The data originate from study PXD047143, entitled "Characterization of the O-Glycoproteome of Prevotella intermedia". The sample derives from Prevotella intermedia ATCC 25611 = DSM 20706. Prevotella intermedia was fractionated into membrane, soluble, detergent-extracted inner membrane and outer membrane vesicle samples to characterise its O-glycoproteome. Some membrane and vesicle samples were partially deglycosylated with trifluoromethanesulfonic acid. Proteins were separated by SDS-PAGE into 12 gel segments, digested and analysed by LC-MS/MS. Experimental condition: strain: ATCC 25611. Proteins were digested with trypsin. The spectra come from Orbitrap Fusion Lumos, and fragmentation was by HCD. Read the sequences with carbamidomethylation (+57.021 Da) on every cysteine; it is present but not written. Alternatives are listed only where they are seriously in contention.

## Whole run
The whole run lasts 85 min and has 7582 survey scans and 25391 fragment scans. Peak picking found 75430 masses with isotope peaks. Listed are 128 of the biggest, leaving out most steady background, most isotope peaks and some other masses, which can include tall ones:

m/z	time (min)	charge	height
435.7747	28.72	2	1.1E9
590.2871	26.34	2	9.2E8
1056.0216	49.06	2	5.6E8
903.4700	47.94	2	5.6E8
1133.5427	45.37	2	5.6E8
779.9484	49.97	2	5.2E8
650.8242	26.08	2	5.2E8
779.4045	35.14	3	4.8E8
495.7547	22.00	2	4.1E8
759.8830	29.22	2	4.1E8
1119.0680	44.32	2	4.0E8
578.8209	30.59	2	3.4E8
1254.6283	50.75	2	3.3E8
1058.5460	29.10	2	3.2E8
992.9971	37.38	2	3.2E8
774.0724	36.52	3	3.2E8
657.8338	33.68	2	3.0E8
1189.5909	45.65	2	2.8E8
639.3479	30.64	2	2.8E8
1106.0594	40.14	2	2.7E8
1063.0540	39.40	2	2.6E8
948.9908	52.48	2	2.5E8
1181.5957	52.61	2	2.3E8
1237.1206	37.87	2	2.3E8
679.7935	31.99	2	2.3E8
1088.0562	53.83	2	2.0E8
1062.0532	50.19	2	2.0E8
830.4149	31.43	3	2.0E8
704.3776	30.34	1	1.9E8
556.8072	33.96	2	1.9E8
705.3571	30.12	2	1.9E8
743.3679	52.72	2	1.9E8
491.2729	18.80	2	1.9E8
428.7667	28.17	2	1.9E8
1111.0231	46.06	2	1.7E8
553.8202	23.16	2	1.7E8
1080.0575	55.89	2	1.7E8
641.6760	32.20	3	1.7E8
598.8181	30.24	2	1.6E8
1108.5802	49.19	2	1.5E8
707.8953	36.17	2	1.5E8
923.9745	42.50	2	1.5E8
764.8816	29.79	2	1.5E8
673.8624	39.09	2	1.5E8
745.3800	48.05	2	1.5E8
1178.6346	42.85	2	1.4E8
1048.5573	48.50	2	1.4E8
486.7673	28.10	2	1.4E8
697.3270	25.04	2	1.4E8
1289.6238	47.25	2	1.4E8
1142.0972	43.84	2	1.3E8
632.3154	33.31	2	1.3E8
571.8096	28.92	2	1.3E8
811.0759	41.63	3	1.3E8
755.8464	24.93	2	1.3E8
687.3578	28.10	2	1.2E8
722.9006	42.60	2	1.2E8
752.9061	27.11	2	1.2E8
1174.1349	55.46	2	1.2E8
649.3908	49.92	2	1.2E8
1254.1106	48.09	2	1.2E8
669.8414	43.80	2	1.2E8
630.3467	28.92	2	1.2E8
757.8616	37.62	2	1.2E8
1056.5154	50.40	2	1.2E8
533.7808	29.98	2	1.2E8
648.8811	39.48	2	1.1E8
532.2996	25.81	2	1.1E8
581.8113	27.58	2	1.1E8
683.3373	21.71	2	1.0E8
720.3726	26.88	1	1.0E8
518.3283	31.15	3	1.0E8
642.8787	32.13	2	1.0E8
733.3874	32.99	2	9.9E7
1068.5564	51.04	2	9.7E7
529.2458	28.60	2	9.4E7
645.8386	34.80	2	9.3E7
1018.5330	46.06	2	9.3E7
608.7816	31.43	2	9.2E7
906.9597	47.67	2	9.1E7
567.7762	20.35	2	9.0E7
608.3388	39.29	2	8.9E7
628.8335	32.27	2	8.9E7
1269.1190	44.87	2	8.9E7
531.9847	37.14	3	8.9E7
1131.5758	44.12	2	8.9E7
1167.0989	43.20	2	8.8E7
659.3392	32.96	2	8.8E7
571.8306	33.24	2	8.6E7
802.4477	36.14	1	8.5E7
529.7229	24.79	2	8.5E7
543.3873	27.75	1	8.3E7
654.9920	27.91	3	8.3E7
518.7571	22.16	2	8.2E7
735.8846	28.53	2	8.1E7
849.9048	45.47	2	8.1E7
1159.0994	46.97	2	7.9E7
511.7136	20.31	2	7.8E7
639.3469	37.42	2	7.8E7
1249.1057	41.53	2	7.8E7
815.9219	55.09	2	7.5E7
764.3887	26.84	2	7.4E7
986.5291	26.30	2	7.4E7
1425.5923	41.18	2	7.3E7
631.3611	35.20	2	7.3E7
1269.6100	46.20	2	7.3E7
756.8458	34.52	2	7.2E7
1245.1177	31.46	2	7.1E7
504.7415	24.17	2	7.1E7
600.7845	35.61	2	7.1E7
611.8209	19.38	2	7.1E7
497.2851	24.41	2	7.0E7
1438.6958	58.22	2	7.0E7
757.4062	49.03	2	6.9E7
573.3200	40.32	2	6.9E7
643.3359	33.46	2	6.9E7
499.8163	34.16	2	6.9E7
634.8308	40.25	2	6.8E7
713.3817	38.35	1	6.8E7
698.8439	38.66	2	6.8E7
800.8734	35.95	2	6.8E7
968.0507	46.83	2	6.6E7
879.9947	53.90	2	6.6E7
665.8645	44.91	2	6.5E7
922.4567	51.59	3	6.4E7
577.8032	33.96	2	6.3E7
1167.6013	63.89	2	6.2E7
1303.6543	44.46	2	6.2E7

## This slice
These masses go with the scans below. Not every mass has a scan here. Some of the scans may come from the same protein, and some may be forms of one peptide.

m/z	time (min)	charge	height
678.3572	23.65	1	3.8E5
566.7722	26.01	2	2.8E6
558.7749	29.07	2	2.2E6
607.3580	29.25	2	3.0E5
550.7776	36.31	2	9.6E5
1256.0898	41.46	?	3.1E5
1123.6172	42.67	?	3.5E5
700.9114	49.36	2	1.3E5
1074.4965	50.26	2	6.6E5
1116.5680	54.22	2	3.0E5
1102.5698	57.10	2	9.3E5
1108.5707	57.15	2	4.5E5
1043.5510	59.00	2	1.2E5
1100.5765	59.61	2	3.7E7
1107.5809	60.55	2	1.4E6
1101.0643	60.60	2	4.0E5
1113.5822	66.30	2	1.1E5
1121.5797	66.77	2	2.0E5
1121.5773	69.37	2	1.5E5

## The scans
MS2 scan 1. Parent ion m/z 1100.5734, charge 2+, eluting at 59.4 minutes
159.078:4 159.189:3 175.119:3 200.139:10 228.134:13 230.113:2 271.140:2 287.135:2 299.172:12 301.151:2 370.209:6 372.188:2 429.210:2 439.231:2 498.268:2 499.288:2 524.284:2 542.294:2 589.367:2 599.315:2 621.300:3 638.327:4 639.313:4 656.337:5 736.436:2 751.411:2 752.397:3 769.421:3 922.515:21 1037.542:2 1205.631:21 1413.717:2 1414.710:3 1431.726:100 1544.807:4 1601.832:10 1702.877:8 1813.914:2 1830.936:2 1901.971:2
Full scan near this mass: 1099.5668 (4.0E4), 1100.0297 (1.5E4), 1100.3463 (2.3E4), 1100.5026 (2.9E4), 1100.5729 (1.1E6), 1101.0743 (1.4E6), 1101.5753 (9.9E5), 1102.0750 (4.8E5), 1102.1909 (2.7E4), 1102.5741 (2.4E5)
Proposed peptide: NIAAQTGIPEPADWFSTLLR
Est. probability: 99%
Source protein: a variant or close relative of YicC family protein (CTI18_04285, A0A2G8IAY2)
Ion assignments:
159.078  internal TG
175.119  y1
200.139  a2
228.134  b2
230.113  internal QT
271.140  internal AAQ
287.135  internal QTG
299.172  b3
301.151  internal AQT
370.209  b4
372.188  internal AAQT
498.268  b5
589.367  y5
599.315  b6
638.327  b7-H2O
639.313  b7-NH3
656.337  b7
736.436  y6
751.411  b8-H2O
752.397  b8-NH3
769.421  b8
922.515  y7
1037.542  y8
1205.631  y10
1413.717  y12-H2O
1414.710  y12-NH3
1431.726  y12
1544.807  y13
1601.832  y14
1702.877  y15
1813.914  y16-NH3
1830.936  y16
1901.971  y17

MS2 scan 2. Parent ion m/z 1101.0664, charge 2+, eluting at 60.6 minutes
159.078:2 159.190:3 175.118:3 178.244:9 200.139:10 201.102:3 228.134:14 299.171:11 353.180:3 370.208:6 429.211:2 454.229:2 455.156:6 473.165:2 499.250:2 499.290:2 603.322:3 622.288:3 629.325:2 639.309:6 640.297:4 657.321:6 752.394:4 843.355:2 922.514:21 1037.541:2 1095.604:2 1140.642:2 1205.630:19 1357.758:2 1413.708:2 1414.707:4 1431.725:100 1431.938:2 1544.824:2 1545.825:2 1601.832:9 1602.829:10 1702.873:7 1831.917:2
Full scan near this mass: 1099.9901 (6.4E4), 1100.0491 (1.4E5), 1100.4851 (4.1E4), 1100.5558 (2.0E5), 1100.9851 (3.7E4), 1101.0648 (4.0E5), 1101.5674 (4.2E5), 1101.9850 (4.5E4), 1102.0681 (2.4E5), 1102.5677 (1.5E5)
Against scan 1, this peptide measures about 0.99 Da heavier. The peaks in common include that scan's b4, y1, y7, y8, y10, y12, y14 and y15. Shifted by that mass: scan 1's b5 to 499.250, b7 to 657.321, y16 to 1831.917.
Proposed peptide: NIAAQ(deam)TGIPEPADWFSTLLR
Est. probability: 99%
Source protein: a variant or close relative of YicC family protein (CTI18_04285, A0A2G8IAY2)
Ion assignments:
175.118  y1
200.139  a2
228.134  b2
299.171  b3
353.180  b4-NH3
370.208  b4
499.250  b5
603.322  y10^2
629.325  a7
639.309  b7-H2O
640.297  b7-NH3
657.321  b7
752.394  b8-H2O
922.514  y7
1037.541  y8
1205.630  y10
1413.708  y12-H2O
1414.707  y12-NH3
1431.725  y12
1601.832  y14
1602.829  y14 M+1
1702.873  y15
1831.917  y16

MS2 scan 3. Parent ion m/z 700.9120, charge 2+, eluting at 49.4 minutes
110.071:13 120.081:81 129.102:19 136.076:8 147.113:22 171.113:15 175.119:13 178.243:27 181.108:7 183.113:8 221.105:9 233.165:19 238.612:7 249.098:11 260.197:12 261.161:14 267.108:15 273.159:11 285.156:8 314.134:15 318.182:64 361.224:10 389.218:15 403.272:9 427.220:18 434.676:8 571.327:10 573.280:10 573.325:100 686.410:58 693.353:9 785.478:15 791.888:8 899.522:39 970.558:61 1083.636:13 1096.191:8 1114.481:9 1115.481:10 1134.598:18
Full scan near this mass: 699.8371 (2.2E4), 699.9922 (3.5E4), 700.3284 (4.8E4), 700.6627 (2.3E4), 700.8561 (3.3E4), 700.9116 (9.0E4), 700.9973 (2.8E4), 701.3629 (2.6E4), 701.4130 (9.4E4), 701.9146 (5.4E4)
Proposed peptide: LGFLANVLPSEIK
Est. probability: 99%
Source protein: NAD kinase (nadK, A0A0H5AZH2)
Ion assignments:
120.081  imm F
129.102  y1-H2O
147.113  y1
171.113  b2
233.165  internal FL-CO
260.197  y2
261.161  internal FL
285.156  internal ANV
314.134  internal PSE
318.182  b3
389.218  internal GFLA
427.220  internal LPSE
573.325  y5
686.410  y6
785.478  y7
899.522  y8
970.558  y9
1083.636  y10

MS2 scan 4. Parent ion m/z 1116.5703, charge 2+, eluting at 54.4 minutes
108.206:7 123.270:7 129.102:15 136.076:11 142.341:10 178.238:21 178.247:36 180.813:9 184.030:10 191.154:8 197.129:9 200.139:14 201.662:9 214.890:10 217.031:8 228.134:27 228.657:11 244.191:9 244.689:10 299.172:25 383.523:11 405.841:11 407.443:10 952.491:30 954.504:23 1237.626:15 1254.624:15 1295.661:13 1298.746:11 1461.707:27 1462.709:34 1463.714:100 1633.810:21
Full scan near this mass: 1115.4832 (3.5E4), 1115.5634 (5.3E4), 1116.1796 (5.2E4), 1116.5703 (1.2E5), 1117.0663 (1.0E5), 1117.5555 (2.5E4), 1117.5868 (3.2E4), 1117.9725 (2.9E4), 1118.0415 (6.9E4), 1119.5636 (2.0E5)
Proposed peptide: NIAAQTGIPEPADW(diox)FSTLLR
Est. probability: 35%
Source protein: a variant or close relative of YicC family protein (CTI18_04285, A0A2G8IAY2), if the peptide is right
Ion assignments:
200.139  a2
228.134  b2
299.172  b3
954.504  y7
1237.626  y10
1463.714  y12
1633.810  y14

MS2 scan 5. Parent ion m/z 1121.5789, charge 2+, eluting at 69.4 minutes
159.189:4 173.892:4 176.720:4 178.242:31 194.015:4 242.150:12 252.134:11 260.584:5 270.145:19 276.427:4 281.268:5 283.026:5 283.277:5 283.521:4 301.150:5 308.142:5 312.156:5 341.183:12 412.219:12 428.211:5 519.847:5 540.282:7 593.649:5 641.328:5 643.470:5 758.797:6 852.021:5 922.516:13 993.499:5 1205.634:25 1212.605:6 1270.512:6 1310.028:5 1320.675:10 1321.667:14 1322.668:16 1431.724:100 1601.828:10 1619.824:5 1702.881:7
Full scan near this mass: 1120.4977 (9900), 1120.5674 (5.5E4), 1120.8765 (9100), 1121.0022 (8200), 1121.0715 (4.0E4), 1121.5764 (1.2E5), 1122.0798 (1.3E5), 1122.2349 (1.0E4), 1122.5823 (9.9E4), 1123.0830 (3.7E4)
Proposed peptide: (ac)-NIAAQTGIPEPADWFSTLLR
Est. probability: 40%
Source protein: a variant or close relative of YicC family protein (CTI18_04285, A0A2G8IAY2), if the peptide is right
Ion assignments:
242.150  a2
252.134  b2-H2O
270.145  b2
301.150  internal AQT
341.183  b3
412.219  b4
540.282  b5
641.328  b6
922.516  y7
1431.724  y12
1601.828  y14
1702.881  y15

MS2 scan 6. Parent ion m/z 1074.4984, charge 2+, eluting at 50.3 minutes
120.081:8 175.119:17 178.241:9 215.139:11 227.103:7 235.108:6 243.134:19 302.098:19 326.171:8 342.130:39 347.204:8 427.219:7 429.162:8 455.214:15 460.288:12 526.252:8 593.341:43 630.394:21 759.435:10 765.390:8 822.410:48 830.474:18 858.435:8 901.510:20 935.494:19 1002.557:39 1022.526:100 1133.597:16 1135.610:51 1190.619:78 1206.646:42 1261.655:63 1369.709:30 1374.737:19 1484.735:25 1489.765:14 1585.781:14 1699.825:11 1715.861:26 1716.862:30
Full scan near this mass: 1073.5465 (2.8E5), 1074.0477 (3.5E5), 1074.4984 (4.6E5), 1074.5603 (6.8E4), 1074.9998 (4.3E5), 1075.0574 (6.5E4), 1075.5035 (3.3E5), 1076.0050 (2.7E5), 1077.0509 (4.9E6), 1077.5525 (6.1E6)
Proposed peptide: GEDFNTDYAISLGGDGTFLR
Est. probability: 99%
Source protein: NAD kinase (nadK, A0A0H5AZH2)
Ion assignments:
120.081  imm F
175.119  y1
235.108  internal YA
302.098  b3
593.341  y5
765.390  y7
822.410  y8
935.494  y9
1022.526  y10
1135.610  y11
1206.646  y12
1369.709  y13
1484.735  y14
1585.781  y15
1699.825  y16

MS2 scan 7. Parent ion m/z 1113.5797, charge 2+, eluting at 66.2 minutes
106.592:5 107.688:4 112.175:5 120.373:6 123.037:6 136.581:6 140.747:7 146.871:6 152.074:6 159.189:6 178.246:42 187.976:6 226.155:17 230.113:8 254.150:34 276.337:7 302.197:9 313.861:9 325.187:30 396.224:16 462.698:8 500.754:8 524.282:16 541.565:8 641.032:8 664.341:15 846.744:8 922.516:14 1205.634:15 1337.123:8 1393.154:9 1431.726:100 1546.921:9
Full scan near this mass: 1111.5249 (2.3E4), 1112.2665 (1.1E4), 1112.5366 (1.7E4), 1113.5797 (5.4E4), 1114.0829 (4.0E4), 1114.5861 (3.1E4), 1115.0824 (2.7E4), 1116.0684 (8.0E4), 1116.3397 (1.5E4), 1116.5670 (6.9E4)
Proposed peptide: (+26)-NIAAQTGIPEPADWFSTLLR
Est. probability: 40%
Source protein: a variant or close relative of YicC family protein (CTI18_04285, A0A2G8IAY2), if the peptide is right
Ion assignments:
226.155  a2
230.113  internal QT
254.150  b2
325.187  b3
396.224  b4
524.282  b5
664.341  b7-H2O
922.516  y7
1205.634  y10
1431.726  y12

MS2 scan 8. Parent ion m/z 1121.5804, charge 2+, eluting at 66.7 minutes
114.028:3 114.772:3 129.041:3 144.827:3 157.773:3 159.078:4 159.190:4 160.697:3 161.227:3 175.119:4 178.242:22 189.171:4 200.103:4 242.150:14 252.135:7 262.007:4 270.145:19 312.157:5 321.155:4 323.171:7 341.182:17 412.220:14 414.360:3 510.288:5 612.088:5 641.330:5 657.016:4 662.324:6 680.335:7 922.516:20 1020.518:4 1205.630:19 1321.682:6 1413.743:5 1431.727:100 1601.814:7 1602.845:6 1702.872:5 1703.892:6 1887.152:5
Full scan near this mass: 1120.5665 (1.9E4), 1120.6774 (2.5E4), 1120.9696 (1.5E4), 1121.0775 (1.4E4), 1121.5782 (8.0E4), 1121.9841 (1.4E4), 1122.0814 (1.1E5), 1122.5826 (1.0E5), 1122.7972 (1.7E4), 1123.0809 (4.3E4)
Proposed peptide: (ac)-NIAAQTGIPEPADWFSTLLR
Est. probability: 40%
Source protein: a variant or close relative of YicC family protein (CTI18_04285, A0A2G8IAY2), if the peptide is right
Ion assignments:
159.078  internal TG
175.119  y1
200.103  internal AQ
242.150  a2
252.135  b2-H2O
270.145  b2
323.171  b3-H2O
341.182  b3
412.220  b4
641.330  b6
680.335  b7-H2O
922.516  y7
1431.727  y12
1702.872  y15

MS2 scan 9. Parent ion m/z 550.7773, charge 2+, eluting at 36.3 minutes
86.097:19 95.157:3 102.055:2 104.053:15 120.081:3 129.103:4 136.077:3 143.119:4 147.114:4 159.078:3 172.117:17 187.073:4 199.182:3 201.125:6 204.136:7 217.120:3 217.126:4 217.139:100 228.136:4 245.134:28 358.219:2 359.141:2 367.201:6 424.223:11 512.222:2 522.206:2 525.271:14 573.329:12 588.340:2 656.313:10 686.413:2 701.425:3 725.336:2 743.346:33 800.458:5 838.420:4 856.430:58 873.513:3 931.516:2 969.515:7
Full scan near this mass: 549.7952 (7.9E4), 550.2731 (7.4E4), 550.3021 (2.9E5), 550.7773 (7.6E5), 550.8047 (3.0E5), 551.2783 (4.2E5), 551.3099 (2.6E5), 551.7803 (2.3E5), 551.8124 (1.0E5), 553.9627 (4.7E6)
Proposed peptide: MILSMTGYGK
Est. probability: 99%
Source protein: YicC family protein (CTI18_04285, A0A2G8IAY2)
Ion assignments:
86.097  imm L/I
104.053  imm M
129.103  y1-H2O
136.077  imm Y
147.114  y1
159.078  internal TG
201.125  internal LS
204.136  y2
217.139  a2
245.134  b2
358.219  b3
367.201  y3
424.223  y4
525.271  y5
656.313  y6
725.336  y7-H2O
743.346  y7
838.420  y8-H2O
856.430  y8
969.515  y9

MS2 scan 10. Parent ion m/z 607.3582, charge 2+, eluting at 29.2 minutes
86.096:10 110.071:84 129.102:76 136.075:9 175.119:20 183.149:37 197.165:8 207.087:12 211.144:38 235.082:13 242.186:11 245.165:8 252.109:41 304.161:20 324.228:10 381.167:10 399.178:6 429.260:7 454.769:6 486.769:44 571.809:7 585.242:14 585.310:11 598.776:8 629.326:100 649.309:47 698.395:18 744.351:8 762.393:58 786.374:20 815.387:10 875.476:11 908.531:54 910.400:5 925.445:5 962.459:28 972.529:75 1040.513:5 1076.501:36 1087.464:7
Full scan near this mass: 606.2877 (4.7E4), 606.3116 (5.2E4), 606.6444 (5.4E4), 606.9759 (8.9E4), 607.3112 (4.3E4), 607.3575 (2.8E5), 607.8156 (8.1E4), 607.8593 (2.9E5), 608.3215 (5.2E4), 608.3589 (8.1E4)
Proposed peptide: KIPIIGVNM(ox)GR
Est. probability: 99%
Source protein: NAD kinase (nadK, A0A0H5AZH2)
Ion assignments:
86.096  imm L/I
175.119  y1
242.186  b2
324.228  internal IPI
454.769  y9-CH4SO^2
486.769  y9^2
585.310  y6-CH4SO
649.309  y6
698.395  y7-CH4SO
762.393  y7
875.476  y8
908.531  y9-CH4SO
972.529  y9

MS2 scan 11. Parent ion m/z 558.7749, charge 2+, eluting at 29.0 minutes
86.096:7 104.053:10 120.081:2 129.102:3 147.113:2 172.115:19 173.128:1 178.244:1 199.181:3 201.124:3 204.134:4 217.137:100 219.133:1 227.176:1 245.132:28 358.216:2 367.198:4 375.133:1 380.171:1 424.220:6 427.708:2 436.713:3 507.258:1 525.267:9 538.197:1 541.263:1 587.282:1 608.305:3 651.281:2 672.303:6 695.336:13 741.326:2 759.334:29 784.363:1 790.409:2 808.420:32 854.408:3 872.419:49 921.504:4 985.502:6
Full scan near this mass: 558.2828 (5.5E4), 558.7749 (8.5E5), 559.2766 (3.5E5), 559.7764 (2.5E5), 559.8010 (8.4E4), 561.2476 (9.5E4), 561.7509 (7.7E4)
Against scan 9, the neutral mass is about 16.00 Da heavier. Shared peaks include that scan's b2, b3, y1, y2, y3, y4 and y5. Moved by the same mass: that scan's y6 to 672.303, y7 to 759.334, y8 to 872.419, y9 to 985.502.
Proposed peptide: MILSM(ox)TGYGK
Est. probability: 99%
Source protein: YicC family protein (CTI18_04285, A0A2G8IAY2)
Ion assignments:
86.096  imm L/I
104.053  imm M
129.102  y1-H2O
147.113  y1
173.128  internal LS-CO
199.181  internal IL-CO
201.124  internal LS
204.134  y2
217.137  a2
227.176  internal IL
245.132  b2
358.216  b3
367.198  y3
380.171  y7^2
424.220  y4
427.708  y8-H2O^2
436.713  y8^2
507.258  y5-H2O
525.267  y5
608.305  y6-CH4SO
672.303  y6
695.336  y7-CH4SO
741.326  y7-H2O
759.334  y7
808.420  y8-CH4SO
854.408  y8-H2O
872.419  y8
921.504  y9-CH4SO
985.502  y9

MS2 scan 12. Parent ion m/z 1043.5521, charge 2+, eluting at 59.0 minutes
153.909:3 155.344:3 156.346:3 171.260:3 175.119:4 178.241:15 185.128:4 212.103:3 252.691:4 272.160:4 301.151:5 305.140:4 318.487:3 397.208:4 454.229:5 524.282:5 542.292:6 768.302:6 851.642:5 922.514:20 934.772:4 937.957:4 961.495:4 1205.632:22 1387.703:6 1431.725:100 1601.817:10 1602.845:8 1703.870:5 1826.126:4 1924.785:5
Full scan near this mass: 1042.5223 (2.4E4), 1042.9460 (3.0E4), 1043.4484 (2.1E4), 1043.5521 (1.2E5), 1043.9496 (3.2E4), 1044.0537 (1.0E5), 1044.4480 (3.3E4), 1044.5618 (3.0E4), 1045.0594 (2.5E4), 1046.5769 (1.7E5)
Relative to scan 1, this peptide measures about 114.04 Da lighter. Recurring here: scan 1's y1, y7, y10, y12 and y14. Moved by the same mass: scan 1's b3 to 185.128 (b2 here), b7 to 542.292 (b6 here).
Proposed peptide: IAAQTGIPEPADWFSTLLR
Est. probability: 90%
Source protein: a variant or close relative of YicC family protein (CTI18_04285, A0A2G8IAY2)
Ion assignments:
175.119  y1
185.128  b2
272.160  internal TGI
301.151  internal AQT
397.208  internal GIPE
524.282  b6-H2O
542.292  b6
922.514  y7
961.495  b10-NH3
1205.632  y10
1431.725  y12
1601.817  y14

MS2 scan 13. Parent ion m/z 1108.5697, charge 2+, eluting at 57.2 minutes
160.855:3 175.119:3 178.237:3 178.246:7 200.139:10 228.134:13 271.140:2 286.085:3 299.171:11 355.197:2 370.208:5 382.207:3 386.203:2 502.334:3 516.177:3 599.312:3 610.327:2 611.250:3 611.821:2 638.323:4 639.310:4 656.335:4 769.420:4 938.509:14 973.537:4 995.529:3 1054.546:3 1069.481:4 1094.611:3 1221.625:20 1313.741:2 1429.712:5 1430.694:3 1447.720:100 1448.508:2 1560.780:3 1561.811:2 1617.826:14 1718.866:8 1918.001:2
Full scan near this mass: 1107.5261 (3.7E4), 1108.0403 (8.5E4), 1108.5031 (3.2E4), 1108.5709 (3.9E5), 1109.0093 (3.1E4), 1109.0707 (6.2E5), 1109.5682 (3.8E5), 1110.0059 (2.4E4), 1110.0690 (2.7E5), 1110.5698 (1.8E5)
Against scan 1, the neutral mass is about 15.99 Da heavier. The peaks in common include that scan's b2, b3, b4, b6, b7, b8 and y1. Shifted by that mass: that scan's y7 to 938.509, y10 to 1221.625, y12 to 1447.720, y14 to 1617.826, y15 to 1718.866.
Proposed peptide: NIAAQTGIPEPADW(ox)FSTLLR
Est. probability: 70%
Source protein: a variant or close relative of YicC family protein (CTI18_04285, A0A2G8IAY2), if the peptide is right
Ion assignments:
175.119  y1
200.139  a2
228.134  b2
271.140  internal AAQ
299.171  b3
370.208  b4
502.334  y4
599.312  b6
638.323  b7-H2O
639.310  b7-NH3
656.335  b7
769.420  b8
938.509  y7
1221.625  y10
1429.712  y12-H2O
1430.694  y12-NH3
1447.720  y12
1617.826  y14
1718.866  y15

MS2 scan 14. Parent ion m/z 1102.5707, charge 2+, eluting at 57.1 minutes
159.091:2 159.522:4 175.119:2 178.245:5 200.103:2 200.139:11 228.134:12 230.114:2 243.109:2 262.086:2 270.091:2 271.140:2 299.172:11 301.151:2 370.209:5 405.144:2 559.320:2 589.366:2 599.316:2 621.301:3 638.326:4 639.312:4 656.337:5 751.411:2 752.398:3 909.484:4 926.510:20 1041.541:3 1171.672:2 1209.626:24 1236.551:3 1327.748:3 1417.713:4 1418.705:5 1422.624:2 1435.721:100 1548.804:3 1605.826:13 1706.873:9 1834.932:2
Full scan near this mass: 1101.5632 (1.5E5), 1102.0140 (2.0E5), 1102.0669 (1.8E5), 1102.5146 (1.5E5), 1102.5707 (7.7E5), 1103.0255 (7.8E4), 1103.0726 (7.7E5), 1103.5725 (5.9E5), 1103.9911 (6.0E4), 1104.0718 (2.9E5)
Relative to scan 1, this peptide measures about 3.99 Da heavier. The peaks in common include scan 1's b2, b3, b4, b6, b7, y1 and y5. Moved by the same mass: scan 1's y7 to 926.510, y8 to 1041.541, y10 to 1209.626, y12 to 1435.721, y13 to 1548.804.
Proposed peptide: NIAAQTGIPEPADW(kyn)FSTLLR
Est. probability: 85%
Source protein: a variant or close relative of YicC family protein (CTI18_04285, A0A2G8IAY2)
Ion assignments:
159.091  imm W
175.119  y1
200.103  internal AQ
200.139  a2
228.134  b2
230.114  internal QT
271.140  internal AAQ
299.172  b3
301.151  internal AQT
370.209  b4
589.366  y5
599.316  b6
638.326  b7-H2O
639.312  b7-NH3
656.337  b7
751.411  b8-H2O
752.398  b8-NH3
909.484  y7-NH3
926.510  y7
1041.541  y8
1209.626  y10
1417.713  y12-H2O
1418.705  y12-NH3
1435.721  y12
1548.804  y13
1605.826  y14
1706.873  y15
1834.932  y16

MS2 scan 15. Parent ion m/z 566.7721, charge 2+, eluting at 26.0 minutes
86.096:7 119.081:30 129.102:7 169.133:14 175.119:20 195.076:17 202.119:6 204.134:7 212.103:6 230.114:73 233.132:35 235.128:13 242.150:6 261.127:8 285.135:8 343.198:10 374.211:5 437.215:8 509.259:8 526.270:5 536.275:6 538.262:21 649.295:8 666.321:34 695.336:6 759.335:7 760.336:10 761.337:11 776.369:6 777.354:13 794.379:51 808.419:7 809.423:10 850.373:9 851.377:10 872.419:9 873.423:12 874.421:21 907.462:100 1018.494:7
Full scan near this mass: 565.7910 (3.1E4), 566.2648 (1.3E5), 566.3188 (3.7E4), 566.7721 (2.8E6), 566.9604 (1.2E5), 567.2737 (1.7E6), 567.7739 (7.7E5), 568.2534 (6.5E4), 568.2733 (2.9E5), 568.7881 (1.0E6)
Compared with scan 11, the neutral mass is about 15.99 Da heavier. Recurring here: scan 11's y2, y7 and y8. Shifted by that mass: that scan's b2 to 261.127, b3 to 374.211.
Proposed peptide: M(ox)ILSM(ox)TGYGK
Est. probability: 90%
Source protein: YicC family protein (CTI18_04285, A0A2G8IAY2)
Ion assignments:
86.096  imm L/I
129.102  y1-H2O
204.134  y2
233.132  a2
261.127  b2
374.211  b3
695.336  y7-CH4SO
759.335  y7
808.419  y8-CH4SO
872.419  y8

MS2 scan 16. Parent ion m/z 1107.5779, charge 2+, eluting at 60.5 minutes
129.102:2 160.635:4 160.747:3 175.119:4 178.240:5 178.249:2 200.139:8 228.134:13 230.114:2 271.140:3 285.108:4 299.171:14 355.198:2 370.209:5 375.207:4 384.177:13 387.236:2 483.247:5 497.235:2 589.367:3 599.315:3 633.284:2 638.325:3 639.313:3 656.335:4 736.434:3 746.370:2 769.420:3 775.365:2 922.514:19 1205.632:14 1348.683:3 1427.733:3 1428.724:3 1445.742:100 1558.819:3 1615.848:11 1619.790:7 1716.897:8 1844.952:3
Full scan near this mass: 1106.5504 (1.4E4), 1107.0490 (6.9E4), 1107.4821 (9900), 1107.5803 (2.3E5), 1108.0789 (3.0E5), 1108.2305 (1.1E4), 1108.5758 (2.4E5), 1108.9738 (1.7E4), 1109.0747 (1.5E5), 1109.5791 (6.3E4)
Against scan 1, the neutral mass is about 14.01 Da heavier. The peaks in common include that scan's b6, b7, b8, y1, y5, y6, y7 and y10. Moved by the same mass: that scan's y12 to 1445.742, y13 to 1558.819, y14 to 1615.848, y15 to 1716.897, y16 to 1844.952.
Proposed peptide: NIAAQTGIPE(me)PADWFSTLLR
Est. probability: 90%
Source protein: a variant or close relative of YicC family protein (CTI18_04285, A0A2G8IAY2)
Ion assignments:
175.119  y1
200.139  a2
228.134  b2
230.114  internal QT
271.140  internal AAQ
299.171  b3
370.209  b4
589.367  y5
599.315  b6
638.325  b7-H2O
639.313  b7-NH3
656.335  b7
736.434  y6
769.420  b8
922.514  y7
1205.632  y10
1348.683  y11
1427.733  y12-H2O
1428.724  y12-NH3
1445.742  y12
1558.819  y13
1615.848  y14
1716.897  y15
1844.952  y16

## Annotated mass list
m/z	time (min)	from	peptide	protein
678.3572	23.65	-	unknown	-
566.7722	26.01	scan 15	M(ox)ILSM(ox)TGYGK	YicC family protein (A0A2G8IAY2)
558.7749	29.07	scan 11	MILSM(ox)TGYGK	YicC family protein (A0A2G8IAY2)
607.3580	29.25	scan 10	KIPIIGVNM(ox)GR	nadK
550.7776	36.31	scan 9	MILSMTGYGK	YicC family protein (A0A2G8IAY2)
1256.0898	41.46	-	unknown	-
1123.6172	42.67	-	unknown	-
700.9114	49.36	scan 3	LGFLANVLPSEIK	nadK
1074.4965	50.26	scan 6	GEDFNTDYAISLGGDGTFLR	nadK
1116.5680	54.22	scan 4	NIAAQTGIPEPADW(diox)FSTLLR (only a guess)	a variant or close relative of YicC family protein (A0A2G8IAY2), if the peptide is right
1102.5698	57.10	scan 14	NIAAQTGIPEPADW(kyn)FSTLLR	a variant or close relative of YicC family protein (A0A2G8IAY2)
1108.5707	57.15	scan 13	NIAAQTGIPEPADW(ox)FSTLLR (uncertain)	a variant or close relative of YicC family protein (A0A2G8IAY2), if the peptide is right
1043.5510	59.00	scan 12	IAAQTGIPEPADWFSTLLR	a variant or close relative of YicC family protein (A0A2G8IAY2)
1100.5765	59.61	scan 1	NIAAQTGIPEPADWFSTLLR	a variant or close relative of YicC family protein (A0A2G8IAY2)
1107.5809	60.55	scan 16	NIAAQTGIPE(me)PADWFSTLLR	a variant or close relative of YicC family protein (A0A2G8IAY2)
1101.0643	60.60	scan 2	NIAAQ(deam)TGIPEPADWFSTLLR	a variant or close relative of YicC family protein (A0A2G8IAY2)
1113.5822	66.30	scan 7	(+26)-NIAAQTGIPEPADWFSTLLR (only a guess)	a variant or close relative of YicC family protein (A0A2G8IAY2), if the peptide is right
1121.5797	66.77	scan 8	(ac)-NIAAQTGIPEPADWFSTLLR (only a guess)	a variant or close relative of YicC family protein (A0A2G8IAY2), if the peptide is right
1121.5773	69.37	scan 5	(ac)-NIAAQTGIPEPADWFSTLLR (only a guess)	a variant or close relative of YicC family protein (A0A2G8IAY2), if the peptide is right

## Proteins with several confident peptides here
- Scans 1, 2, 9, 11, 12, 14, 15 and 16: 3 peptides of YicC family protein (CTI18_04285, A0A2G8IAY2) or of its close relatives. Scans 4, 5, 7, 8 and 13 may belong here too.
- Scans 3, 6 and 10: 3 peptides of NAD kinase (nadK, A0A0H5AZH2). These scans cover residues 63-82 and 91-114 of its 295 residues.